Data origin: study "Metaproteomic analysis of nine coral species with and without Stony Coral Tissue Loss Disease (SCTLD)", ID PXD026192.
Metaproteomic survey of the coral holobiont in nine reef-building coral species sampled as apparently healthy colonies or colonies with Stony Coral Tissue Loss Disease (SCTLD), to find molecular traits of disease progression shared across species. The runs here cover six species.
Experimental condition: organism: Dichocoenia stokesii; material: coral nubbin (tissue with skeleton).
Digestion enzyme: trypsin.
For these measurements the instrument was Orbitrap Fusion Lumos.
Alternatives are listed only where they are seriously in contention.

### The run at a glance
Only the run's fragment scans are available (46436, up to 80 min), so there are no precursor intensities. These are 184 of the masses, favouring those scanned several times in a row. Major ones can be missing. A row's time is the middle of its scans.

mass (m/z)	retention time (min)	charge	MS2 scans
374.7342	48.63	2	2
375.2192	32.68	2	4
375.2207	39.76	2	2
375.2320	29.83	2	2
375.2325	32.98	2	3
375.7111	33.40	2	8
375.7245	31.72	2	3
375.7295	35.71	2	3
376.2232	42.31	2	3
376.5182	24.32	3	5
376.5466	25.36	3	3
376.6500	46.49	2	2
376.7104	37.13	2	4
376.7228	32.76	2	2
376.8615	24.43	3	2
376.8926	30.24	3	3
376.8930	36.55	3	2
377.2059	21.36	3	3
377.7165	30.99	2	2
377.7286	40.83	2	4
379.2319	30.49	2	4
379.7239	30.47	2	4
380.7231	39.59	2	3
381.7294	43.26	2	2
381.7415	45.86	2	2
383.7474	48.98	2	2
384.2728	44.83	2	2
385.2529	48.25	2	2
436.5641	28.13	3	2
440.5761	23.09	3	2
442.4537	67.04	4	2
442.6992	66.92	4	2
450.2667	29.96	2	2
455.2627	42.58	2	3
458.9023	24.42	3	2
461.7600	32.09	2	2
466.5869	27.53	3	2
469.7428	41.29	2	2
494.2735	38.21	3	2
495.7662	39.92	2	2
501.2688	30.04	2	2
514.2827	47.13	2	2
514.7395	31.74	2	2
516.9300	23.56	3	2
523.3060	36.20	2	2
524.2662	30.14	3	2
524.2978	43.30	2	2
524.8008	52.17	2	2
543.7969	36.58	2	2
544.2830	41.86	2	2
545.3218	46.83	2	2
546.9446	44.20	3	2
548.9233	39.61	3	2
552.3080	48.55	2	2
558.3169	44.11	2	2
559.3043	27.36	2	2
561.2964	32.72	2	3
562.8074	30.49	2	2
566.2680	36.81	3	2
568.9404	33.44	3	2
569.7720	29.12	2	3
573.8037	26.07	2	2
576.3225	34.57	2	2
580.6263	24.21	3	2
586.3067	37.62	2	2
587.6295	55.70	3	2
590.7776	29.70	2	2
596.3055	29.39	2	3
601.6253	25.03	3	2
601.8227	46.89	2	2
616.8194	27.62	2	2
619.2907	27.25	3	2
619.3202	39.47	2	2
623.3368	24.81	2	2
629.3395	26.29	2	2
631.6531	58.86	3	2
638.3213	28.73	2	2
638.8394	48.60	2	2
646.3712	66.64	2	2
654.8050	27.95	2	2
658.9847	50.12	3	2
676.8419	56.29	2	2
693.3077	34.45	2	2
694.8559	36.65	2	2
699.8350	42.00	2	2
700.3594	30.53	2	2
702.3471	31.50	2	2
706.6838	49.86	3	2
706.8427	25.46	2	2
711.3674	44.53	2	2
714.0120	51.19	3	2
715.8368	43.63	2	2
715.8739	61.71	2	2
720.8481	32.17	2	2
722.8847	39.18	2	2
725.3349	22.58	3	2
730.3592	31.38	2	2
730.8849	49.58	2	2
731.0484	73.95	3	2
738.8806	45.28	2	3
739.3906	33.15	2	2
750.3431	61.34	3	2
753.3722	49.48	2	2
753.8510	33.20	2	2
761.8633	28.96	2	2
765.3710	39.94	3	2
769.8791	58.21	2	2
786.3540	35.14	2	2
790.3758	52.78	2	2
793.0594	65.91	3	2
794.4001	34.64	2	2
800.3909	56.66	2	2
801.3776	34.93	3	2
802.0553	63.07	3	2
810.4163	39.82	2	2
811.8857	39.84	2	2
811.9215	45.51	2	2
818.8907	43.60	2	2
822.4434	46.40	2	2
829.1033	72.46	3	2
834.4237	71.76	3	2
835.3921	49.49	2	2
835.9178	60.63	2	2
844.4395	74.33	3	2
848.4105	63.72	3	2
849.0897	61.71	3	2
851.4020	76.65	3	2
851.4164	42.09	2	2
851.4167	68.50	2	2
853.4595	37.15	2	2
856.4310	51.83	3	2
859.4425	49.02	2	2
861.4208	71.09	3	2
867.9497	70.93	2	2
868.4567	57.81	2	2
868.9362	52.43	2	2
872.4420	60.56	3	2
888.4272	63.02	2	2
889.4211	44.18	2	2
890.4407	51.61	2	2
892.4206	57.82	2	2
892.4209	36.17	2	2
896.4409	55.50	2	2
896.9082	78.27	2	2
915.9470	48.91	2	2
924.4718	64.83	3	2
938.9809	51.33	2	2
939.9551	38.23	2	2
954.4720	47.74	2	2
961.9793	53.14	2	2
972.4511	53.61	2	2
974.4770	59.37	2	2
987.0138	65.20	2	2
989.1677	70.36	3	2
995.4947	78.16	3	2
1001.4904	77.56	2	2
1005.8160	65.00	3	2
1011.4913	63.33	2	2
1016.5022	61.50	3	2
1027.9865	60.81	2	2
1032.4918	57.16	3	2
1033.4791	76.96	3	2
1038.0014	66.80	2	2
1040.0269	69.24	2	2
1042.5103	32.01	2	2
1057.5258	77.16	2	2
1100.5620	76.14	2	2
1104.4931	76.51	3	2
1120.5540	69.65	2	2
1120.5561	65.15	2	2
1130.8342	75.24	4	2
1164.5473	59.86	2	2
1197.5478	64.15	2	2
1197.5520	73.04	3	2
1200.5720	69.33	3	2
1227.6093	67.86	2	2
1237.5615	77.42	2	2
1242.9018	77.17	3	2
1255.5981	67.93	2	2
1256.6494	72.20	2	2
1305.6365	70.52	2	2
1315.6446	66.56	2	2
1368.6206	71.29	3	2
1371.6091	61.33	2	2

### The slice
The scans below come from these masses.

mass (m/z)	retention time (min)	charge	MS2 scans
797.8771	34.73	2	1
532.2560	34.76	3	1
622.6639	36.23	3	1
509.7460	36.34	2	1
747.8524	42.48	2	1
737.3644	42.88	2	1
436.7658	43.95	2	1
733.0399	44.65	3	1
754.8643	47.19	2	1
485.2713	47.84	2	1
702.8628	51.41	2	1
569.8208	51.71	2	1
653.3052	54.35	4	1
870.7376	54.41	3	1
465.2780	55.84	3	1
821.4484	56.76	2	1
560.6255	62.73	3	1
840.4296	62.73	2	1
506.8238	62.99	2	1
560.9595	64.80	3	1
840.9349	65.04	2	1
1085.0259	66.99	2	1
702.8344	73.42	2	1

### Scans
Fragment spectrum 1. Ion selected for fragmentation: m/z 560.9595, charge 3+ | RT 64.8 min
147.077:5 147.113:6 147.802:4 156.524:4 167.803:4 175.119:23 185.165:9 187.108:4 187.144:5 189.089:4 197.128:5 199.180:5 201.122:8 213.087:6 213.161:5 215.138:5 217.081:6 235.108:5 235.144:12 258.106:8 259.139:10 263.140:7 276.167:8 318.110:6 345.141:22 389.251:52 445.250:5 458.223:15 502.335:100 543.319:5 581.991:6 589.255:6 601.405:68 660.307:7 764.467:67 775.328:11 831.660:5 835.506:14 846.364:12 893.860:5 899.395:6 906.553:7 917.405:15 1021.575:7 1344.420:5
Peptide call: TDQIMADAAYVILSR[Methyl]
Assignment confidence: uncertain, 40%
Other candidates: something unlisted - uncertain, 60%
Peak labels: 185.17: int. VI-CO; 189.09: a_2; 201.12: int. LS; 213.16: int. VI; 217.08: b_2; 235.11: int. AY; 235.14: int. YV-CO; 258.11: int. ADA; 259.14: y_2-NH3; 263.14: int. YV; 276.17: y_2; 318.11: int. MAD; 345.14: b_3; 389.25: y_3; 458.22: b_4; 502.34: y_4; 601.41: y_5; 660.31: b_6; 764.47: y_6; 775.33: b_7; 835.51: y_7; 846.36: b_8; 899.40: b_9-H2O; 906.55: y_8; 917.41: b_9; 1021.58: y_9

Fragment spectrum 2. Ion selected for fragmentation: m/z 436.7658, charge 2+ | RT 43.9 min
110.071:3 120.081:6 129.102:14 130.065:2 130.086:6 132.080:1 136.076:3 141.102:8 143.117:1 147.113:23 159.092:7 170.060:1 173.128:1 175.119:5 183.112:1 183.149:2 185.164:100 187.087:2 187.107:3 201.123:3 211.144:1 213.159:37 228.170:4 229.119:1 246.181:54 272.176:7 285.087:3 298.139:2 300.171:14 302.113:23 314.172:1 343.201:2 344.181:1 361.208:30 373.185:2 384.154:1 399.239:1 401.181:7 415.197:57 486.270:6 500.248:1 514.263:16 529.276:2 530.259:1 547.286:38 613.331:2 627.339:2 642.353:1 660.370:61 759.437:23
Peptide call: LVIWDVK
Assignment confidence: secure, 99%
Peak labels: 129.10: y_1-H2O; 130.09: y_1-NH3; 147.11: y_1; 159.09: Imm-W; 185.16: a_2; 213.16: b_2; 228.17: y_2-H2O; 246.18: y_2; 272.18: int. IW-CO; 300.17: int. IW; 302.11: int. WD; 343.20: y_3-H2O; 344.18: y_3-NH3; 361.21: y_3; 399.24: int. VIW; 401.18: int. WDV; 415.20: int. IWD; 514.26: int. VIWD; 529.28: y_4-H2O; 530.26: y_4-NH3; 547.29: y_4; 642.35: y_5-H2O; 660.37: y_5; 759.44: y_6

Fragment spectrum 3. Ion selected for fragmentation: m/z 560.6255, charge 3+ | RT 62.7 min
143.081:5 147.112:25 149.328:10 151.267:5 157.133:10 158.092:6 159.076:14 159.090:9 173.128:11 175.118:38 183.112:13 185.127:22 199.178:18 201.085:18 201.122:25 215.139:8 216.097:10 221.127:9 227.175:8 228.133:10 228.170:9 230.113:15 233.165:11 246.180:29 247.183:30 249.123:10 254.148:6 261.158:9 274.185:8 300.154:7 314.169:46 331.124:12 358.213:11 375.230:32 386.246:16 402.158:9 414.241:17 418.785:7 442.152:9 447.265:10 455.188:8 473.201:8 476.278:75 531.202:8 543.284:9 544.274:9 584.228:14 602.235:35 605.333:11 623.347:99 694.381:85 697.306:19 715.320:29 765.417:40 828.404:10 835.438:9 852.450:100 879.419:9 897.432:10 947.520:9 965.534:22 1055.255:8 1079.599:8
Peptide call: AGSDAAELLSAAFTTVR
Assignment confidence: secure, 99%
Peak labels: 143.08: int. AA; 158.09: y_1-NH3; 159.08: int. SA; 173.13: int. LS-CO; 175.12: y_1; 183.11: int. LS-H2O; 199.18: int. LL-CO; 201.09: int. AE; 201.12: int. LS; 216.10: b_3; 221.13: int. FT-CO; 227.18: int. LL; 230.11: int. SAA; 249.12: int. FT; 274.19: y_2; 314.17: int. AEL; 331.12: b_4; 375.23: y_3; 402.16: b_5; 455.19: b_6-H2O; 473.20: b_6; 476.28: y_4; 584.23: b_7-H2O; 602.24: b_7; 605.33: y_5-H2O; 623.35: y_5; 694.38: y_6; 697.31: b_8-H2O; 715.32: b_8; 765.42: y_7; 828.40: b_9; 852.45: y_8; 897.43: b_10-H2O; 947.52: y_9-H2O; 965.53: y_9

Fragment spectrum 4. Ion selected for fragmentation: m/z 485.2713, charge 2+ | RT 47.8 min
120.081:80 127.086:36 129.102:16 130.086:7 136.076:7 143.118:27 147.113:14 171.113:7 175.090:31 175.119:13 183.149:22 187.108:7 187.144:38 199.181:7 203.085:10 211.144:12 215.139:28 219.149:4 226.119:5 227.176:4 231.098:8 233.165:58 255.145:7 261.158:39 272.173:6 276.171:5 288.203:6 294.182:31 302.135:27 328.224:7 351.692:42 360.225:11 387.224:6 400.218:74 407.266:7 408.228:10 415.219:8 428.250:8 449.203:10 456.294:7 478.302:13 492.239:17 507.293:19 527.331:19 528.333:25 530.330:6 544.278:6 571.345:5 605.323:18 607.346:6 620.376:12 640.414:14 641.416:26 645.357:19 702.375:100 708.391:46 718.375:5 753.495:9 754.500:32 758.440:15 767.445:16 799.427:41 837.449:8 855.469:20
Peptide call: GLPPLWMR
Assignment confidence: favoured, 80%
Other candidates: something unlisted - outside chance, 20%
Peak labels: 143.12: a_2; 171.11: b_2; 175.12: y_1; 351.69: y_5++; 400.22: y_6++; 478.30: b_5; 492.24: y_3; 605.32: y_4; 702.38: y_5; 799.43: y_6

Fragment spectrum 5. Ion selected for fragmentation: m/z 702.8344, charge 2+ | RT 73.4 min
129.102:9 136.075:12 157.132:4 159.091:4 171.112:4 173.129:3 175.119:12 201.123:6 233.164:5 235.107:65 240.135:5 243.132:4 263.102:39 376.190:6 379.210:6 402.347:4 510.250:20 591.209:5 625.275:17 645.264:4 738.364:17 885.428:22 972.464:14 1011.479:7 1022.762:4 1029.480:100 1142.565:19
Peptide call: DFIGSFIDMFGR
Assignment confidence: secure, 99%
Peak labels: 171.11: int. IG; 175.12: y_1; 235.11: a_2; 263.10: b_2; 376.19: b_3; 379.21: y_3; 510.25: y_4; 625.28: y_5; 738.36: y_6; 885.43: y_7; 972.46: y_8; 1011.48: y_9-H2O; 1029.48: y_9; 1142.57: y_10

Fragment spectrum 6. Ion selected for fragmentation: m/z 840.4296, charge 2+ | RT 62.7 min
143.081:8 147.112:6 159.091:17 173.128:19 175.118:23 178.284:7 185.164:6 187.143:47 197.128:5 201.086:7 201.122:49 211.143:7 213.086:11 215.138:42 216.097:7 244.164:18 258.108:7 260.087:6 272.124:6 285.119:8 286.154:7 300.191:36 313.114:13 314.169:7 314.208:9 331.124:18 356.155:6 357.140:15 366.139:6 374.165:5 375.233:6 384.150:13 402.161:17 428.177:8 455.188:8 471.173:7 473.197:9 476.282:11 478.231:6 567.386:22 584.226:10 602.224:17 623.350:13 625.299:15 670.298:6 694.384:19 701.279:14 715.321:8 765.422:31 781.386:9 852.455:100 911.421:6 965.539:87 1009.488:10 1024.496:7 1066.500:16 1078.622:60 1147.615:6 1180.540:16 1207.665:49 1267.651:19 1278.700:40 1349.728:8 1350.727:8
The same neutral mass as scan 3, at another charge and at about the same time. The peaks in common include that scan's y_1, y_3, y_4, y_5, y_6, y_7, y_8 and y_9.
Peptide call: AGSDAAELLSAAFTTVR
Assignment confidence: probable, 90%
Peak labels: 143.08: int. AA; 173.13: int. LS-CO; 175.12: y_1; 201.09: int. AE; 201.12: int. LS; 216.10: b_3; 258.11: int. DAA; 260.09: int. GSD; 272.12: int. AAE; 313.11: b_4-H2O; 314.17: int. AEL; 331.12: b_4; 374.17: a_5; 375.23: y_3; 384.15: b_5-H2O; 402.16: b_5; 455.19: b_6-H2O; 473.20: b_6; 476.28: y_4; 584.23: b_7-H2O; 623.35: y_5; 694.38: y_6; 715.32: b_8; 765.42: y_7; 852.46: y_8; 965.54: y_9; 1078.62: y_10; 1207.67: y_11; 1278.70: y_12; 1349.73: y_13; 1350.73: y_13 isotope
Probably co-isolated: TIVWNGPMGVFEMAK (2+), giving 147.11: y_1; 215.14: b_2; 314.21: b_3; 478.23: y_4; 625.30: y_5; 781.39: y_7; 1009.49: y_9; 1066.50: y_10; 1180.54: y_11

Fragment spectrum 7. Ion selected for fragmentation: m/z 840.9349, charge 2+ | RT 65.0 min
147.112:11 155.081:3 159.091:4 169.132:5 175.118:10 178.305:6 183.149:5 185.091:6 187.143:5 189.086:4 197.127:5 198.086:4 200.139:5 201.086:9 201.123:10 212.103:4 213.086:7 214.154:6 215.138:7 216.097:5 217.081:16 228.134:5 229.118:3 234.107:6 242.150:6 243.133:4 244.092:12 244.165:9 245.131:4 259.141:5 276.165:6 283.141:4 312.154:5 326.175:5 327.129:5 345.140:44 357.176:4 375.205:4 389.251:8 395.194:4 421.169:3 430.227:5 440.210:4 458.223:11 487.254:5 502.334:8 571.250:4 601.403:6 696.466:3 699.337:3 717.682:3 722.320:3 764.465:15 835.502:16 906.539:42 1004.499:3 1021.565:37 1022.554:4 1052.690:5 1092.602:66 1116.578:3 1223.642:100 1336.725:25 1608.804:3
Peptide call: TDQIMADAAYVILSR[Methyl]
Assignment confidence: uncertain, 60%
Other candidates: something unlisted - uncertain, 40%
Peak labels: 189.09: a_2; 201.12: int. LS; 214.15: int. QI-CO; 216.10: int. DQ-CO; 217.08: b_2; 242.15: int. QI; 244.09: int. DQ; 245.13: int. IM; 259.14: y_2-NH3; 276.17: y_2; 327.13: b_3-H2O; 345.14: b_3; 357.18: int. DQI; 389.25: y_3; 421.17: int. DAAY; 430.23: a_4; 440.21: b_4-H2O; 458.22: b_4; 502.33: y_4; 571.25: b_5-H2O; 601.40: y_5; 764.47: y_6; 835.50: y_7; 906.54: y_8; 1021.57: y_9; 1092.60: y_10; 1223.64: y_11; 1336.73: y_12

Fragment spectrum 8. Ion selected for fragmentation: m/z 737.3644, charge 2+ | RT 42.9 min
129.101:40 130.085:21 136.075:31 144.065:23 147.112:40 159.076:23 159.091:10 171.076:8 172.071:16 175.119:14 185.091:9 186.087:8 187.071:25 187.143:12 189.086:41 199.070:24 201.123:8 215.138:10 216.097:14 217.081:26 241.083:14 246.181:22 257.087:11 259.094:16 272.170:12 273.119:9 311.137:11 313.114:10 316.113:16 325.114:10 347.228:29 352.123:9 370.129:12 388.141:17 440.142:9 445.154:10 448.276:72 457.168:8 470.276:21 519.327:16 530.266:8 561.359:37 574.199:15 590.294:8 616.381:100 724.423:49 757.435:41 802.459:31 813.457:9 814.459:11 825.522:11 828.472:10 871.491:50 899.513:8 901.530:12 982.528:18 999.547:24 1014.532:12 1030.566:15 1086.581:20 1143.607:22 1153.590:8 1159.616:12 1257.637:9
Peptide call: DTNGSQFYITTVK
Assignment confidence: secure, 99%
Peak labels: 129.10: y_1-H2O; 130.09: y_1-NH3; 136.08: Imm-Y; 147.11: y_1; 172.07: int. NG; 187.14: int. IT-CO; 189.09: a_2; 199.07: b_2-H2O; 201.12: int. TV; 215.14: int. IT; 216.10: int. TN; 217.08: b_2; 246.18: y_2; 273.12: int. TNG; 311.14: int. FY; 313.11: b_3-H2O; 347.23: y_3; 388.14: b_4; 448.28: y_4; 457.17: b_5-H2O; 561.36: y_5; 724.42: y_6; 871.49: y_7; 982.53: y_8-NH3; 999.55: y_8; 1086.58: y_9; 1143.61: y_10; 1257.64: y_11

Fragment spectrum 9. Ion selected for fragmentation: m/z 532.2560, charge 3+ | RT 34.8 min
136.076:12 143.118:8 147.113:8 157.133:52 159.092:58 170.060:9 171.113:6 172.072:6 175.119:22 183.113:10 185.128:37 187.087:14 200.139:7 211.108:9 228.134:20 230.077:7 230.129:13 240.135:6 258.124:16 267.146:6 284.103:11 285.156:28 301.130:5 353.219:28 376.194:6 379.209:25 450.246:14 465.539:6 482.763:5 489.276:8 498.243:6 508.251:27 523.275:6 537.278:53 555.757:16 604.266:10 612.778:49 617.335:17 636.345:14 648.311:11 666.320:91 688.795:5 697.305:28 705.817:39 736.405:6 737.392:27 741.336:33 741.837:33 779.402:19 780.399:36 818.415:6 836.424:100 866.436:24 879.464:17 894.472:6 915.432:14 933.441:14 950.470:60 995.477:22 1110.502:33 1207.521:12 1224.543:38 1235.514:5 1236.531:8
Peptide call: IAWNDEETKEGFR
Assignment confidence: secure, 99%
Peak labels: 157.13: a_2; 159.09: Imm-W; 175.12: y_1; 185.13: b_2; 230.08: int. ND; 230.13: int. AW-CO; 258.12: int. AW; 301.13: int. WN; 379.21: y_3; 498.24: y_8++; 508.25: y_4; 555.76: y_9++; 604.27: y_10-NH3++; 612.78: y_10++; 636.35: y_5; 697.31: y_11-NH3++; 705.82: y_11++; 737.39: y_6; 741.34: y_12++; 741.84: y_12++ isotope; 866.44: y_7; 995.48: y_8; 1110.50: y_9; 1207.52: y_10-NH3; 1224.54: y_10

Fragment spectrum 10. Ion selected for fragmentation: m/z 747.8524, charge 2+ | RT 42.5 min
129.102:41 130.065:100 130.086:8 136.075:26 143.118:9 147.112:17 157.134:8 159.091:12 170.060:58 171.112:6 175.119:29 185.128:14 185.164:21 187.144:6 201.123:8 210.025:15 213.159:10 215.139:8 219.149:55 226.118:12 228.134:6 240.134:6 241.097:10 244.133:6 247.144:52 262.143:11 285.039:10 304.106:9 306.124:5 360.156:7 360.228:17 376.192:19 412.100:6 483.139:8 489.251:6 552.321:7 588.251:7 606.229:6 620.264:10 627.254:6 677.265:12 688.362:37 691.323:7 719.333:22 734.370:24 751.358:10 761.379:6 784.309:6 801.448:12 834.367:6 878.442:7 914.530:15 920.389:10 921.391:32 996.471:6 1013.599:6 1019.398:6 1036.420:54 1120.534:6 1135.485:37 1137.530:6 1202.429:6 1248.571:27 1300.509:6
Peptide call: FVLVDSDVEDNSR
Assignment confidence: probable, 90%
Peak labels: 175.12: y_1; 219.15: a_2; 247.14: b_2; 360.23: b_3; 376.19: y_3; 620.26: y_5; 719.33: y_6; 834.37: y_7; 921.39: y_8; 1019.40: y_9-NH3; 1036.42: y_9; 1135.49: y_10; 1248.57: y_11

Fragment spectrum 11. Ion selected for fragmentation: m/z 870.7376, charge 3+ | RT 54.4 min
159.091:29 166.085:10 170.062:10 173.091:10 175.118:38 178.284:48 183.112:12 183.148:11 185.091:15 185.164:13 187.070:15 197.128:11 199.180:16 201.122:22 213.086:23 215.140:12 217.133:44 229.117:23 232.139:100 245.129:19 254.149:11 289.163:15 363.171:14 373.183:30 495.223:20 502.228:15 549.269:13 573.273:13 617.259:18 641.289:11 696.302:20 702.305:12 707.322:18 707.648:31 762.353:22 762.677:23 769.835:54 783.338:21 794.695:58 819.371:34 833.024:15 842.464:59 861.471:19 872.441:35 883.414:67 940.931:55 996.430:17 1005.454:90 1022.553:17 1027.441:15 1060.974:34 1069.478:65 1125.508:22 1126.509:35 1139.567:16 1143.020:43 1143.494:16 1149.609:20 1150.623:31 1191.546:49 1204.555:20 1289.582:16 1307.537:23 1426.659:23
Peptide call: IDPFQEDKVFWSEMRPEEDGR
Assignment confidence: secure, 99%
Peak labels: 159.09: Imm-W; 175.12: y_1; 185.09: int. DP-CO; 201.12: a_2; 213.09: int. DP; 217.13: int. PF-CO; 229.12: b_2; 232.14: y_2; 245.13: int. PF; 495.22: y_8++; 502.23: int. PFQE; 617.26: int. PFQED; 696.30: y_11++; 702.31: y_6; 769.84: y_12++; 794.70: y_19+++; 819.37: y_13++; 883.41: y_14++; 940.93: y_15++; 1005.45: y_16++; 1060.97: y_17-NH3++; 1069.48: y_17++; 1143.02: y_18++; 1191.55: y_19++

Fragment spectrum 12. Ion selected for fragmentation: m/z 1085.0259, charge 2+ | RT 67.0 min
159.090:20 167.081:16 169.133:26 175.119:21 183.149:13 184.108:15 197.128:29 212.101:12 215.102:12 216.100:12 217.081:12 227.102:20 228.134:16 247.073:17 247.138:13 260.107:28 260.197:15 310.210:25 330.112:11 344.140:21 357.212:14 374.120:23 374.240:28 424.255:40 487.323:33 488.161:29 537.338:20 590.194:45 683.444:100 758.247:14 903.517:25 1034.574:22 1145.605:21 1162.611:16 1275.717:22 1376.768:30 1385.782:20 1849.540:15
Peptide call: QMMDTWTLQMGYPVLNIK
Assignment confidence: probable, 90%
Peak labels: 159.09: Imm-W; 169.13: int. PV-CO; 197.13: int. PV; 217.08: int. DT; 228.13: int. LN; 247.07: int. MD; 260.11: b_2; 260.20: y_2; 310.21: int. PVL; 357.21: y_3-NH3; 374.12: b_3-NH3; 374.24: y_3; 424.26: int. PVLN; 487.32: y_4; 488.16: b_4-H2O; 537.34: int. PVLNI; 590.19: b_5-NH3; 683.44: y_6; 903.52: y_8; 1034.57: y_9; 1145.61: y_10-NH3; 1162.61: y_10; 1275.72: y_11; 1376.77: y_12

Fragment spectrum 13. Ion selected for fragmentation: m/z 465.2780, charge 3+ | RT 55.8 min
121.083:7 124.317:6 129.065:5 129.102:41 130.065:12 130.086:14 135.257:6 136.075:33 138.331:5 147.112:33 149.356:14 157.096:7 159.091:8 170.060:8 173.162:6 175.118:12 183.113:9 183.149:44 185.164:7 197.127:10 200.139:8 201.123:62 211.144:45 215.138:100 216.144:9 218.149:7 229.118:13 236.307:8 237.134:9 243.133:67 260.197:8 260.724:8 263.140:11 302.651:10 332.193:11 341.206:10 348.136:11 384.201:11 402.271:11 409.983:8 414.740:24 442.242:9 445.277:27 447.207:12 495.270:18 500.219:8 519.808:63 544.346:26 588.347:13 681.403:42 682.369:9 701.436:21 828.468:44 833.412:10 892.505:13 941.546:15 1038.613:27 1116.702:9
Peptide call: IEIPLFHVLNAK
Assignment confidence: secure, 99%
Peak labels: 129.10: y_1-H2O; 130.09: y_1-NH3; 147.11: y_1; 183.15: int. IP-CO; 200.14: y_2-H2O; 201.12: y_2-NH3; 211.14: int. IP; 215.14: a_2; 216.14: a_2 isotope; 218.15: y_2; 237.13: int. HV; 243.13: b_2; 332.19: y_3; 341.21: y_6++; 384.20: int. FHV; 414.74: y_7++; 445.28: y_4; 495.27: int. PLFH; 519.81: y_9++; 544.35: y_5; 681.40: y_6; 828.47: y_7; 941.55: y_8; 1038.61: y_9

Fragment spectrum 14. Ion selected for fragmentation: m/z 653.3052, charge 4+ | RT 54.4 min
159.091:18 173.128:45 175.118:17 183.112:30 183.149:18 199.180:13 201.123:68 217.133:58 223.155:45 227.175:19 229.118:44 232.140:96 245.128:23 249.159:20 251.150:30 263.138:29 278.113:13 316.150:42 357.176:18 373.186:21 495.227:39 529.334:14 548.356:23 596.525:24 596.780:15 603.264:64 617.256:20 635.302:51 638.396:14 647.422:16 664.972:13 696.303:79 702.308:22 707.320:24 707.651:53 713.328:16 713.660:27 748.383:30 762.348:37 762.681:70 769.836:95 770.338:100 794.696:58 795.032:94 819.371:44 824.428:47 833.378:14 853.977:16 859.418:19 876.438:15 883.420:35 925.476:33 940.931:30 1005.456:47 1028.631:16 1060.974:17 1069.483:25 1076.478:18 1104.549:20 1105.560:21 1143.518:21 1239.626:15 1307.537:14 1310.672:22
The same neutral mass as scan 11, at another charge and at about the same time. Recurring here: scan 11's y_11++, y_12++, y_13++, y_14++, y_15++, y_16++, y_17++ and y_19+++.
Peptide call: IDPFQEDKVFWSEMRPEEDGR
Assignment confidence: secure, 99%
Peak labels: 159.09: Imm-W; 175.12: y_1; 201.12: a_2; 229.12: b_2; 232.14: y_2; 373.19: int. PFQ; 495.23: y_8++; 603.26: y_10++; 617.26: int. PFQED; 696.30: y_11++; 702.31: y_6; 713.33: y_17+++; 713.66: y_17+++ isotope; 762.35: y_18+++; 762.68: y_18+++ isotope; 769.84: y_12++; 770.34: y_12++ isotope; 794.70: y_19+++; 795.03: y_19+++ isotope; 819.37: y_13++; 883.42: y_14++; 940.93: y_15++; 1005.46: y_16++; 1060.97: y_17-NH3++; 1069.48: y_17++

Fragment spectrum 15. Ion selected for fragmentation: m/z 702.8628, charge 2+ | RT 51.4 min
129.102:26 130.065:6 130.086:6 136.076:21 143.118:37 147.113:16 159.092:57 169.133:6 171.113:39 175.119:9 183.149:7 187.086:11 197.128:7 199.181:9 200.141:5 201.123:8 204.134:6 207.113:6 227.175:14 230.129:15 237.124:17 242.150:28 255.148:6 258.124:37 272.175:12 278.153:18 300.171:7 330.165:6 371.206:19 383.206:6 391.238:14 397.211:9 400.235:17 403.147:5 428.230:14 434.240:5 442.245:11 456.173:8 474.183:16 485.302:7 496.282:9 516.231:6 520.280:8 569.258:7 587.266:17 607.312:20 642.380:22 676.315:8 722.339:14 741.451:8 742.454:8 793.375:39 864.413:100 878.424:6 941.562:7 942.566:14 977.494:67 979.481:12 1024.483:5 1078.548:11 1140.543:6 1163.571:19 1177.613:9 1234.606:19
Peptide call: unidentified

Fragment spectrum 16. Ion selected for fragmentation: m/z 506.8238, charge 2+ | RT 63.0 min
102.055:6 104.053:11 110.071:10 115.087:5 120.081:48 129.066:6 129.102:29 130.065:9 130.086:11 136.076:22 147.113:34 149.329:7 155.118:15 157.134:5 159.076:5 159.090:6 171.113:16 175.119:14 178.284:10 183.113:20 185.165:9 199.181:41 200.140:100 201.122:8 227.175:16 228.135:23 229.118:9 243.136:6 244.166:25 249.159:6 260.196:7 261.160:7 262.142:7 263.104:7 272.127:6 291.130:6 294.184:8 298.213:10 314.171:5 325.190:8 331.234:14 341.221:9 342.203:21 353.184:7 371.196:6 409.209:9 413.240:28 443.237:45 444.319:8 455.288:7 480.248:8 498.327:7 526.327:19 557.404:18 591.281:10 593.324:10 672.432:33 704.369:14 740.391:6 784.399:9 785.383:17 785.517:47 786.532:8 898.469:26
Peptide call: NLLDILAIK
Assignment confidence: secure, 99%
Peak labels: 129.10: y_1-H2O; 130.09: y_1-NH3; 147.11: y_1; 200.14: a_2; 228.14: b_2; 260.20: y_2; 298.21: int. ILA; 331.23: y_3; 341.22: b_3; 342.20: int. LLD; 413.24: int. DILA; 444.32: y_4; 455.29: int. LLDI; 557.40: y_5; 672.43: y_6; 785.52: y_7

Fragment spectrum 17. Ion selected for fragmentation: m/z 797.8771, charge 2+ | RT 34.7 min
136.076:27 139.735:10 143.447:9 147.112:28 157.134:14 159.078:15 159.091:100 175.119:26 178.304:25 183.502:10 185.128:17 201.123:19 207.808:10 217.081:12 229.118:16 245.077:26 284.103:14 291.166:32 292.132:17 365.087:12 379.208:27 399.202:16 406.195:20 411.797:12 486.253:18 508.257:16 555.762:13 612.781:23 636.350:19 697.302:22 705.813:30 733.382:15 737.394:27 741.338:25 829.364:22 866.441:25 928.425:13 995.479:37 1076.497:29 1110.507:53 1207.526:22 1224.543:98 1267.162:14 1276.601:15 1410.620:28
Same neutral mass as scan 9, in a different charge state and at about the same time. Recurring here: scan 9's y_7, y_8, y_9, y_9++, y_10, y_10++, y_11++ and y_12++.
Peptide call: IAWNDEETKEGFR
Assignment confidence: secure, 99%
Peak labels: 157.13: a_2; 159.09: Imm-W; 175.12: y_1; 185.13: b_2; 217.08: int. DE-CO; 245.08: int. DE; 379.21: y_3; 508.26: y_4; 555.76: y_9++; 612.78: y_10++; 636.35: y_5; 697.30: y_11-NH3++; 705.81: y_11++; 737.39: y_6; 741.34: y_12++; 866.44: y_7; 995.48: y_8; 1110.51: y_9; 1207.53: y_10-NH3; 1224.54: y_10; 1410.62: y_11

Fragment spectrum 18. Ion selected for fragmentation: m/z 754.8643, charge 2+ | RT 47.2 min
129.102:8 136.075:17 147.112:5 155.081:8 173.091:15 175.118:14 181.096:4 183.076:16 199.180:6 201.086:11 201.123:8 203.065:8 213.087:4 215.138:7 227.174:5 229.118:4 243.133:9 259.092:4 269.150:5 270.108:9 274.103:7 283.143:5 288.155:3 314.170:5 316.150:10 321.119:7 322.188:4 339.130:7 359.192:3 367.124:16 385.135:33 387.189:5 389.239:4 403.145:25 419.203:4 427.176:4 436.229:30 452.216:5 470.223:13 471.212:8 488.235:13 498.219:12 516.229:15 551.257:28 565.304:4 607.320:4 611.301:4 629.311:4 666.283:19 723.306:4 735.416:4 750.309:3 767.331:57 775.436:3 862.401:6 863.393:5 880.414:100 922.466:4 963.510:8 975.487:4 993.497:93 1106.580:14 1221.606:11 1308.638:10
Peptide call: EASDIILTDDNFR
Assignment confidence: secure, 99%
Peak labels: 173.09: a_2; 175.12: y_1; 183.08: b_2-H2O; 199.18: int. II-CO; 201.09: b_2; 201.12: int. DI-CO; 203.07: int. SD; 215.14: int. LT; 227.17: int. II; 229.12: int. DI; 270.11: b_3-H2O; 274.10: int. ASD; 316.15: int. SDI; 322.19: y_2; 385.14: b_4-H2O; 387.19: int. ASDI; 403.15: b_4; 419.20: y_3-NH3; 436.23: y_3; 488.24: a_5; 498.22: b_5-H2O; 516.23: b_5; 551.26: y_4; 629.31: b_6; 666.28: y_5; 750.31: y_6-NH3; 767.33: y_6; 862.40: y_7-H2O; 863.39: y_7-NH3; 880.41: y_7; 975.49: y_8-H2O; 993.50: y_8; 1106.58: y_9; 1221.61: y_10; 1308.64: y_11

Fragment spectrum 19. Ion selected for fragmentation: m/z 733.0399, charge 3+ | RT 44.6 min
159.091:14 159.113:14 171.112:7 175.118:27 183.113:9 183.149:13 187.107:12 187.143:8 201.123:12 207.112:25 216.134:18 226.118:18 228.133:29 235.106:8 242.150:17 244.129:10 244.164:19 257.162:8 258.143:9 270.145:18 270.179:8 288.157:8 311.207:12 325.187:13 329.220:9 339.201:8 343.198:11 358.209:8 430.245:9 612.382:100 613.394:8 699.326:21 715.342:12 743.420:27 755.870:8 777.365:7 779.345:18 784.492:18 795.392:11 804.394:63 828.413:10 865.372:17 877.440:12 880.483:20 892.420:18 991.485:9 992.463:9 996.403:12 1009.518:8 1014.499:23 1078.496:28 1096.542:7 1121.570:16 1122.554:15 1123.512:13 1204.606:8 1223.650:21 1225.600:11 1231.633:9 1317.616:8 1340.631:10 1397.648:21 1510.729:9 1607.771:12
Peptide call: SKLNFPIGDESEN[Ammonia-loss]MPAPVIR
Assignment confidence: favoured, 65%
Other candidates: something unlisted - outside chance, 35%
Peak labels: 175.12: y_1; 216.13: b_2; 311.21: b_3-H2O; 329.22: b_3; 699.33: y_13++; 755.87: y_14++; 795.39: y_15-H2O++; 804.39: y_15++; 880.48: y_8; 991.49: y_18++; 1009.52: y_9; 1096.54: y_10; 1225.60: y_11; 1317.62: b_12; 1340.63: y_12; 1397.65: y_13; 1510.73: y_14; 1607.77: y_15

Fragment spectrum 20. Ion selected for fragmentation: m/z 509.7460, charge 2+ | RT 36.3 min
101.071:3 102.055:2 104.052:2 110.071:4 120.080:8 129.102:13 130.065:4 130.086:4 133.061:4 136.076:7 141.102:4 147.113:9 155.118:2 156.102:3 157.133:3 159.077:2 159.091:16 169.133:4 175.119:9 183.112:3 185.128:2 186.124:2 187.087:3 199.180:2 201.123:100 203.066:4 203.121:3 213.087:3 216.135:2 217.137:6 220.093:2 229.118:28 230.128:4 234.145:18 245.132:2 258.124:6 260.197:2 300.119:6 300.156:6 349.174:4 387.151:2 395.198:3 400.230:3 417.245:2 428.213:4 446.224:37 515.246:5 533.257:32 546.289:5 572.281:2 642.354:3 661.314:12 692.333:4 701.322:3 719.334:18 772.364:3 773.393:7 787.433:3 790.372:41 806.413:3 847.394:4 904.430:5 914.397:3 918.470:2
Peptide call: DIAWSPDSK
Assignment confidence: secure, 99%
Peak labels: 129.10: y_1-H2O; 130.09: y_1-NH3; 147.11: y_1; 157.13: int. IA-CO; 159.09: Imm-W; 185.13: int. IA; 201.12: a_2; 203.07: int. DS; 213.09: int. PD; 216.14: y_2-H2O; 229.12: b_2; 234.15: y_2; 258.12: y_5-H2O++; 300.12: int. SPD; 300.16: b_3; 349.17: y_3; 387.15: int. SPDS; 428.21: y_4-H2O; 446.22: y_4; 515.25: y_5-H2O; 533.26: y_5; 701.32: y_6-H2O; 719.33: y_6; 772.36: y_7-H2O; 790.37: y_7

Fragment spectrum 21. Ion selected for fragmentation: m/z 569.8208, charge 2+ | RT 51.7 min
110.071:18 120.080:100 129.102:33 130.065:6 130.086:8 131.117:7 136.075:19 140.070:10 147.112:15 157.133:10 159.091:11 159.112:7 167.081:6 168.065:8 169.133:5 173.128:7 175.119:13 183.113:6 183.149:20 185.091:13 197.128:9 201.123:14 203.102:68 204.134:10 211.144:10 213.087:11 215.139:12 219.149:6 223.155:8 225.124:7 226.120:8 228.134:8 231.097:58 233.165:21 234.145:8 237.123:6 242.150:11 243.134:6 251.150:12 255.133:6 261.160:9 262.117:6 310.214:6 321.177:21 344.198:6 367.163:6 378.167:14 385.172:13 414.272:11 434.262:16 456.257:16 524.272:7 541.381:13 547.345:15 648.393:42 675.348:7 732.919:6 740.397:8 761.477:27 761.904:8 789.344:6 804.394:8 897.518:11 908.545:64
Peptide call: TEFLTLLSSK
Assignment confidence: secure, 99%
Peak labels: 120.08: Imm-F; 129.10: y_1-H2O; 130.09: y_1-NH3; 147.11: y_1; 173.13: int. LS-CO; 183.11: int. LS-H2O; 197.13: int. LT-H2O; 201.12: int. LS; 203.10: a_2; 213.09: b_2-H2O; 215.14: int. LT; 231.10: b_2; 233.17: int. FL-CO; 234.15: y_2; 261.16: int. FL; 321.18: y_3; 378.17: b_3; 434.26: y_4; 547.35: y_5; 648.39: y_6; 761.48: y_7; 908.55: y_8

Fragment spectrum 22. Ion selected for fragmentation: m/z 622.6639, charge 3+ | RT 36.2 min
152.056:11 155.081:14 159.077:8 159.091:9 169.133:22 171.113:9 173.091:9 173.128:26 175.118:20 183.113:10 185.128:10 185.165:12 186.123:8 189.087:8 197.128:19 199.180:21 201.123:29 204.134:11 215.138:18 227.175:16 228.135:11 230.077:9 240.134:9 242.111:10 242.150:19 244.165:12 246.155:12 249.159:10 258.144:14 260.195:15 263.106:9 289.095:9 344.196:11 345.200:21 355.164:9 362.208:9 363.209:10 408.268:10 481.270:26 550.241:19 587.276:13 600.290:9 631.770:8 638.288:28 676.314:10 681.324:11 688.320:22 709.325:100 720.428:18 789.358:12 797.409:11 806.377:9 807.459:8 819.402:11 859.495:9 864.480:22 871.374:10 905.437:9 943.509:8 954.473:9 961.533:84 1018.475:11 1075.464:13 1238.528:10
Peptide call: GHVTQDAPVPGSPLYTVK
Assignment confidence: probable, 90%
Peak labels: 242.11: int. PGS; 355.16: b_7++; 481.27: y_9++; 638.29: b_6; 709.33: b_7; 720.43: y_6; 806.38: b_8; 807.46: y_7; 864.48: y_8; 905.44: b_9; 961.53: y_9

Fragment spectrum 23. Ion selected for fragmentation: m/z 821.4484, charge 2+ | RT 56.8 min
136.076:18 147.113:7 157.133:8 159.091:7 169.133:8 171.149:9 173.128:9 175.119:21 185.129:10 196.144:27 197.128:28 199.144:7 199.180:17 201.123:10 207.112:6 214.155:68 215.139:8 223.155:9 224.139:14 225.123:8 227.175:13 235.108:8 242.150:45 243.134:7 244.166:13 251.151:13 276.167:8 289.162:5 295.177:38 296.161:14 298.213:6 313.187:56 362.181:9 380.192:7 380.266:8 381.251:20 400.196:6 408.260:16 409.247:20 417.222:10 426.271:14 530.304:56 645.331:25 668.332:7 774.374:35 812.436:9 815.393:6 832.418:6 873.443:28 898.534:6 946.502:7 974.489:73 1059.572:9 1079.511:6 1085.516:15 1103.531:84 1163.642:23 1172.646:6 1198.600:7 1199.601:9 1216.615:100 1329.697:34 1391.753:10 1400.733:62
Peptide call: QIAILETVEDIQNR
Assignment confidence: secure, 99%
Peak labels: 157.13: int. IA-CO; 173.13: int. TV-CO; 175.12: y_1; 185.13: int. IA; 199.18: int. IL-CO; 201.12: int. TV; 214.16: a_2; 215.14: int. LE-CO; 224.14: b_2-H2O; 225.12: b_2-NH3; 227.18: int. IL; 242.15: b_2; 243.13: int. LE; 289.16: y_2; 295.18: b_3-H2O; 296.16: b_3-NH3; 298.21: int. IAI; 313.19: b_3; 400.20: y_3-NH3; 408.26: b_4-H2O; 409.25: b_4-NH3; 417.22: y_3; 426.27: b_4; 530.30: y_4; 645.33: y_5; 774.37: y_6; 812.44: precursor-H2O++; 873.44: y_7; 974.49: y_8; 1085.52: y_9-H2O; 1103.53: y_9; 1198.60: y_10-H2O; 1199.60: y_10-H2O isotope; 1216.62: y_10; 1329.70: y_11; 1400.73: y_12

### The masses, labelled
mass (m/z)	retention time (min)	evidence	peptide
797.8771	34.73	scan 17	IAWNDEETKEGFR
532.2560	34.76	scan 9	IAWNDEETKEGFR
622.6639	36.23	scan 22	GHVTQDAPVPGSPLYTVK
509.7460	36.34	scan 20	DIAWSPDSK
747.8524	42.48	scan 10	FVLVDSDVEDNSR
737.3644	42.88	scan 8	DTNGSQFYITTVK
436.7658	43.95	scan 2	LVIWDVK
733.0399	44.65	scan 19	SKLNFPIGDESEN[Ammonia-loss]MPAPVIR (uncertain)
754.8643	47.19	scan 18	EASDIILTDDNFR
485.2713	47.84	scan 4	GLPPLWMR (uncertain)
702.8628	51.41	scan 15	unknown
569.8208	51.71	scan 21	TEFLTLLSSK
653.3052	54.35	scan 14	IDPFQEDKVFWSEMRPEEDGR
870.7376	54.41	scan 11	IDPFQEDKVFWSEMRPEEDGR
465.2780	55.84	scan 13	IEIPLFHVLNAK
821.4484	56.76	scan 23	QIAILETVEDIQNR
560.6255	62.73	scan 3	AGSDAAELLSAAFTTVR
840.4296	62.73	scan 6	AGSDAAELLSAAFTTVR
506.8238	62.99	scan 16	NLLDILAIK
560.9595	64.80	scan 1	TDQIMADAAYVILSR[Methyl] (only a guess)
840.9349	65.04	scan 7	TDQIMADAAYVILSR[Methyl] (uncertain)
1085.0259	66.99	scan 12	QMMDTWTLQMGYPVLNIK
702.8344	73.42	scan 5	DFIGSFIDMFGR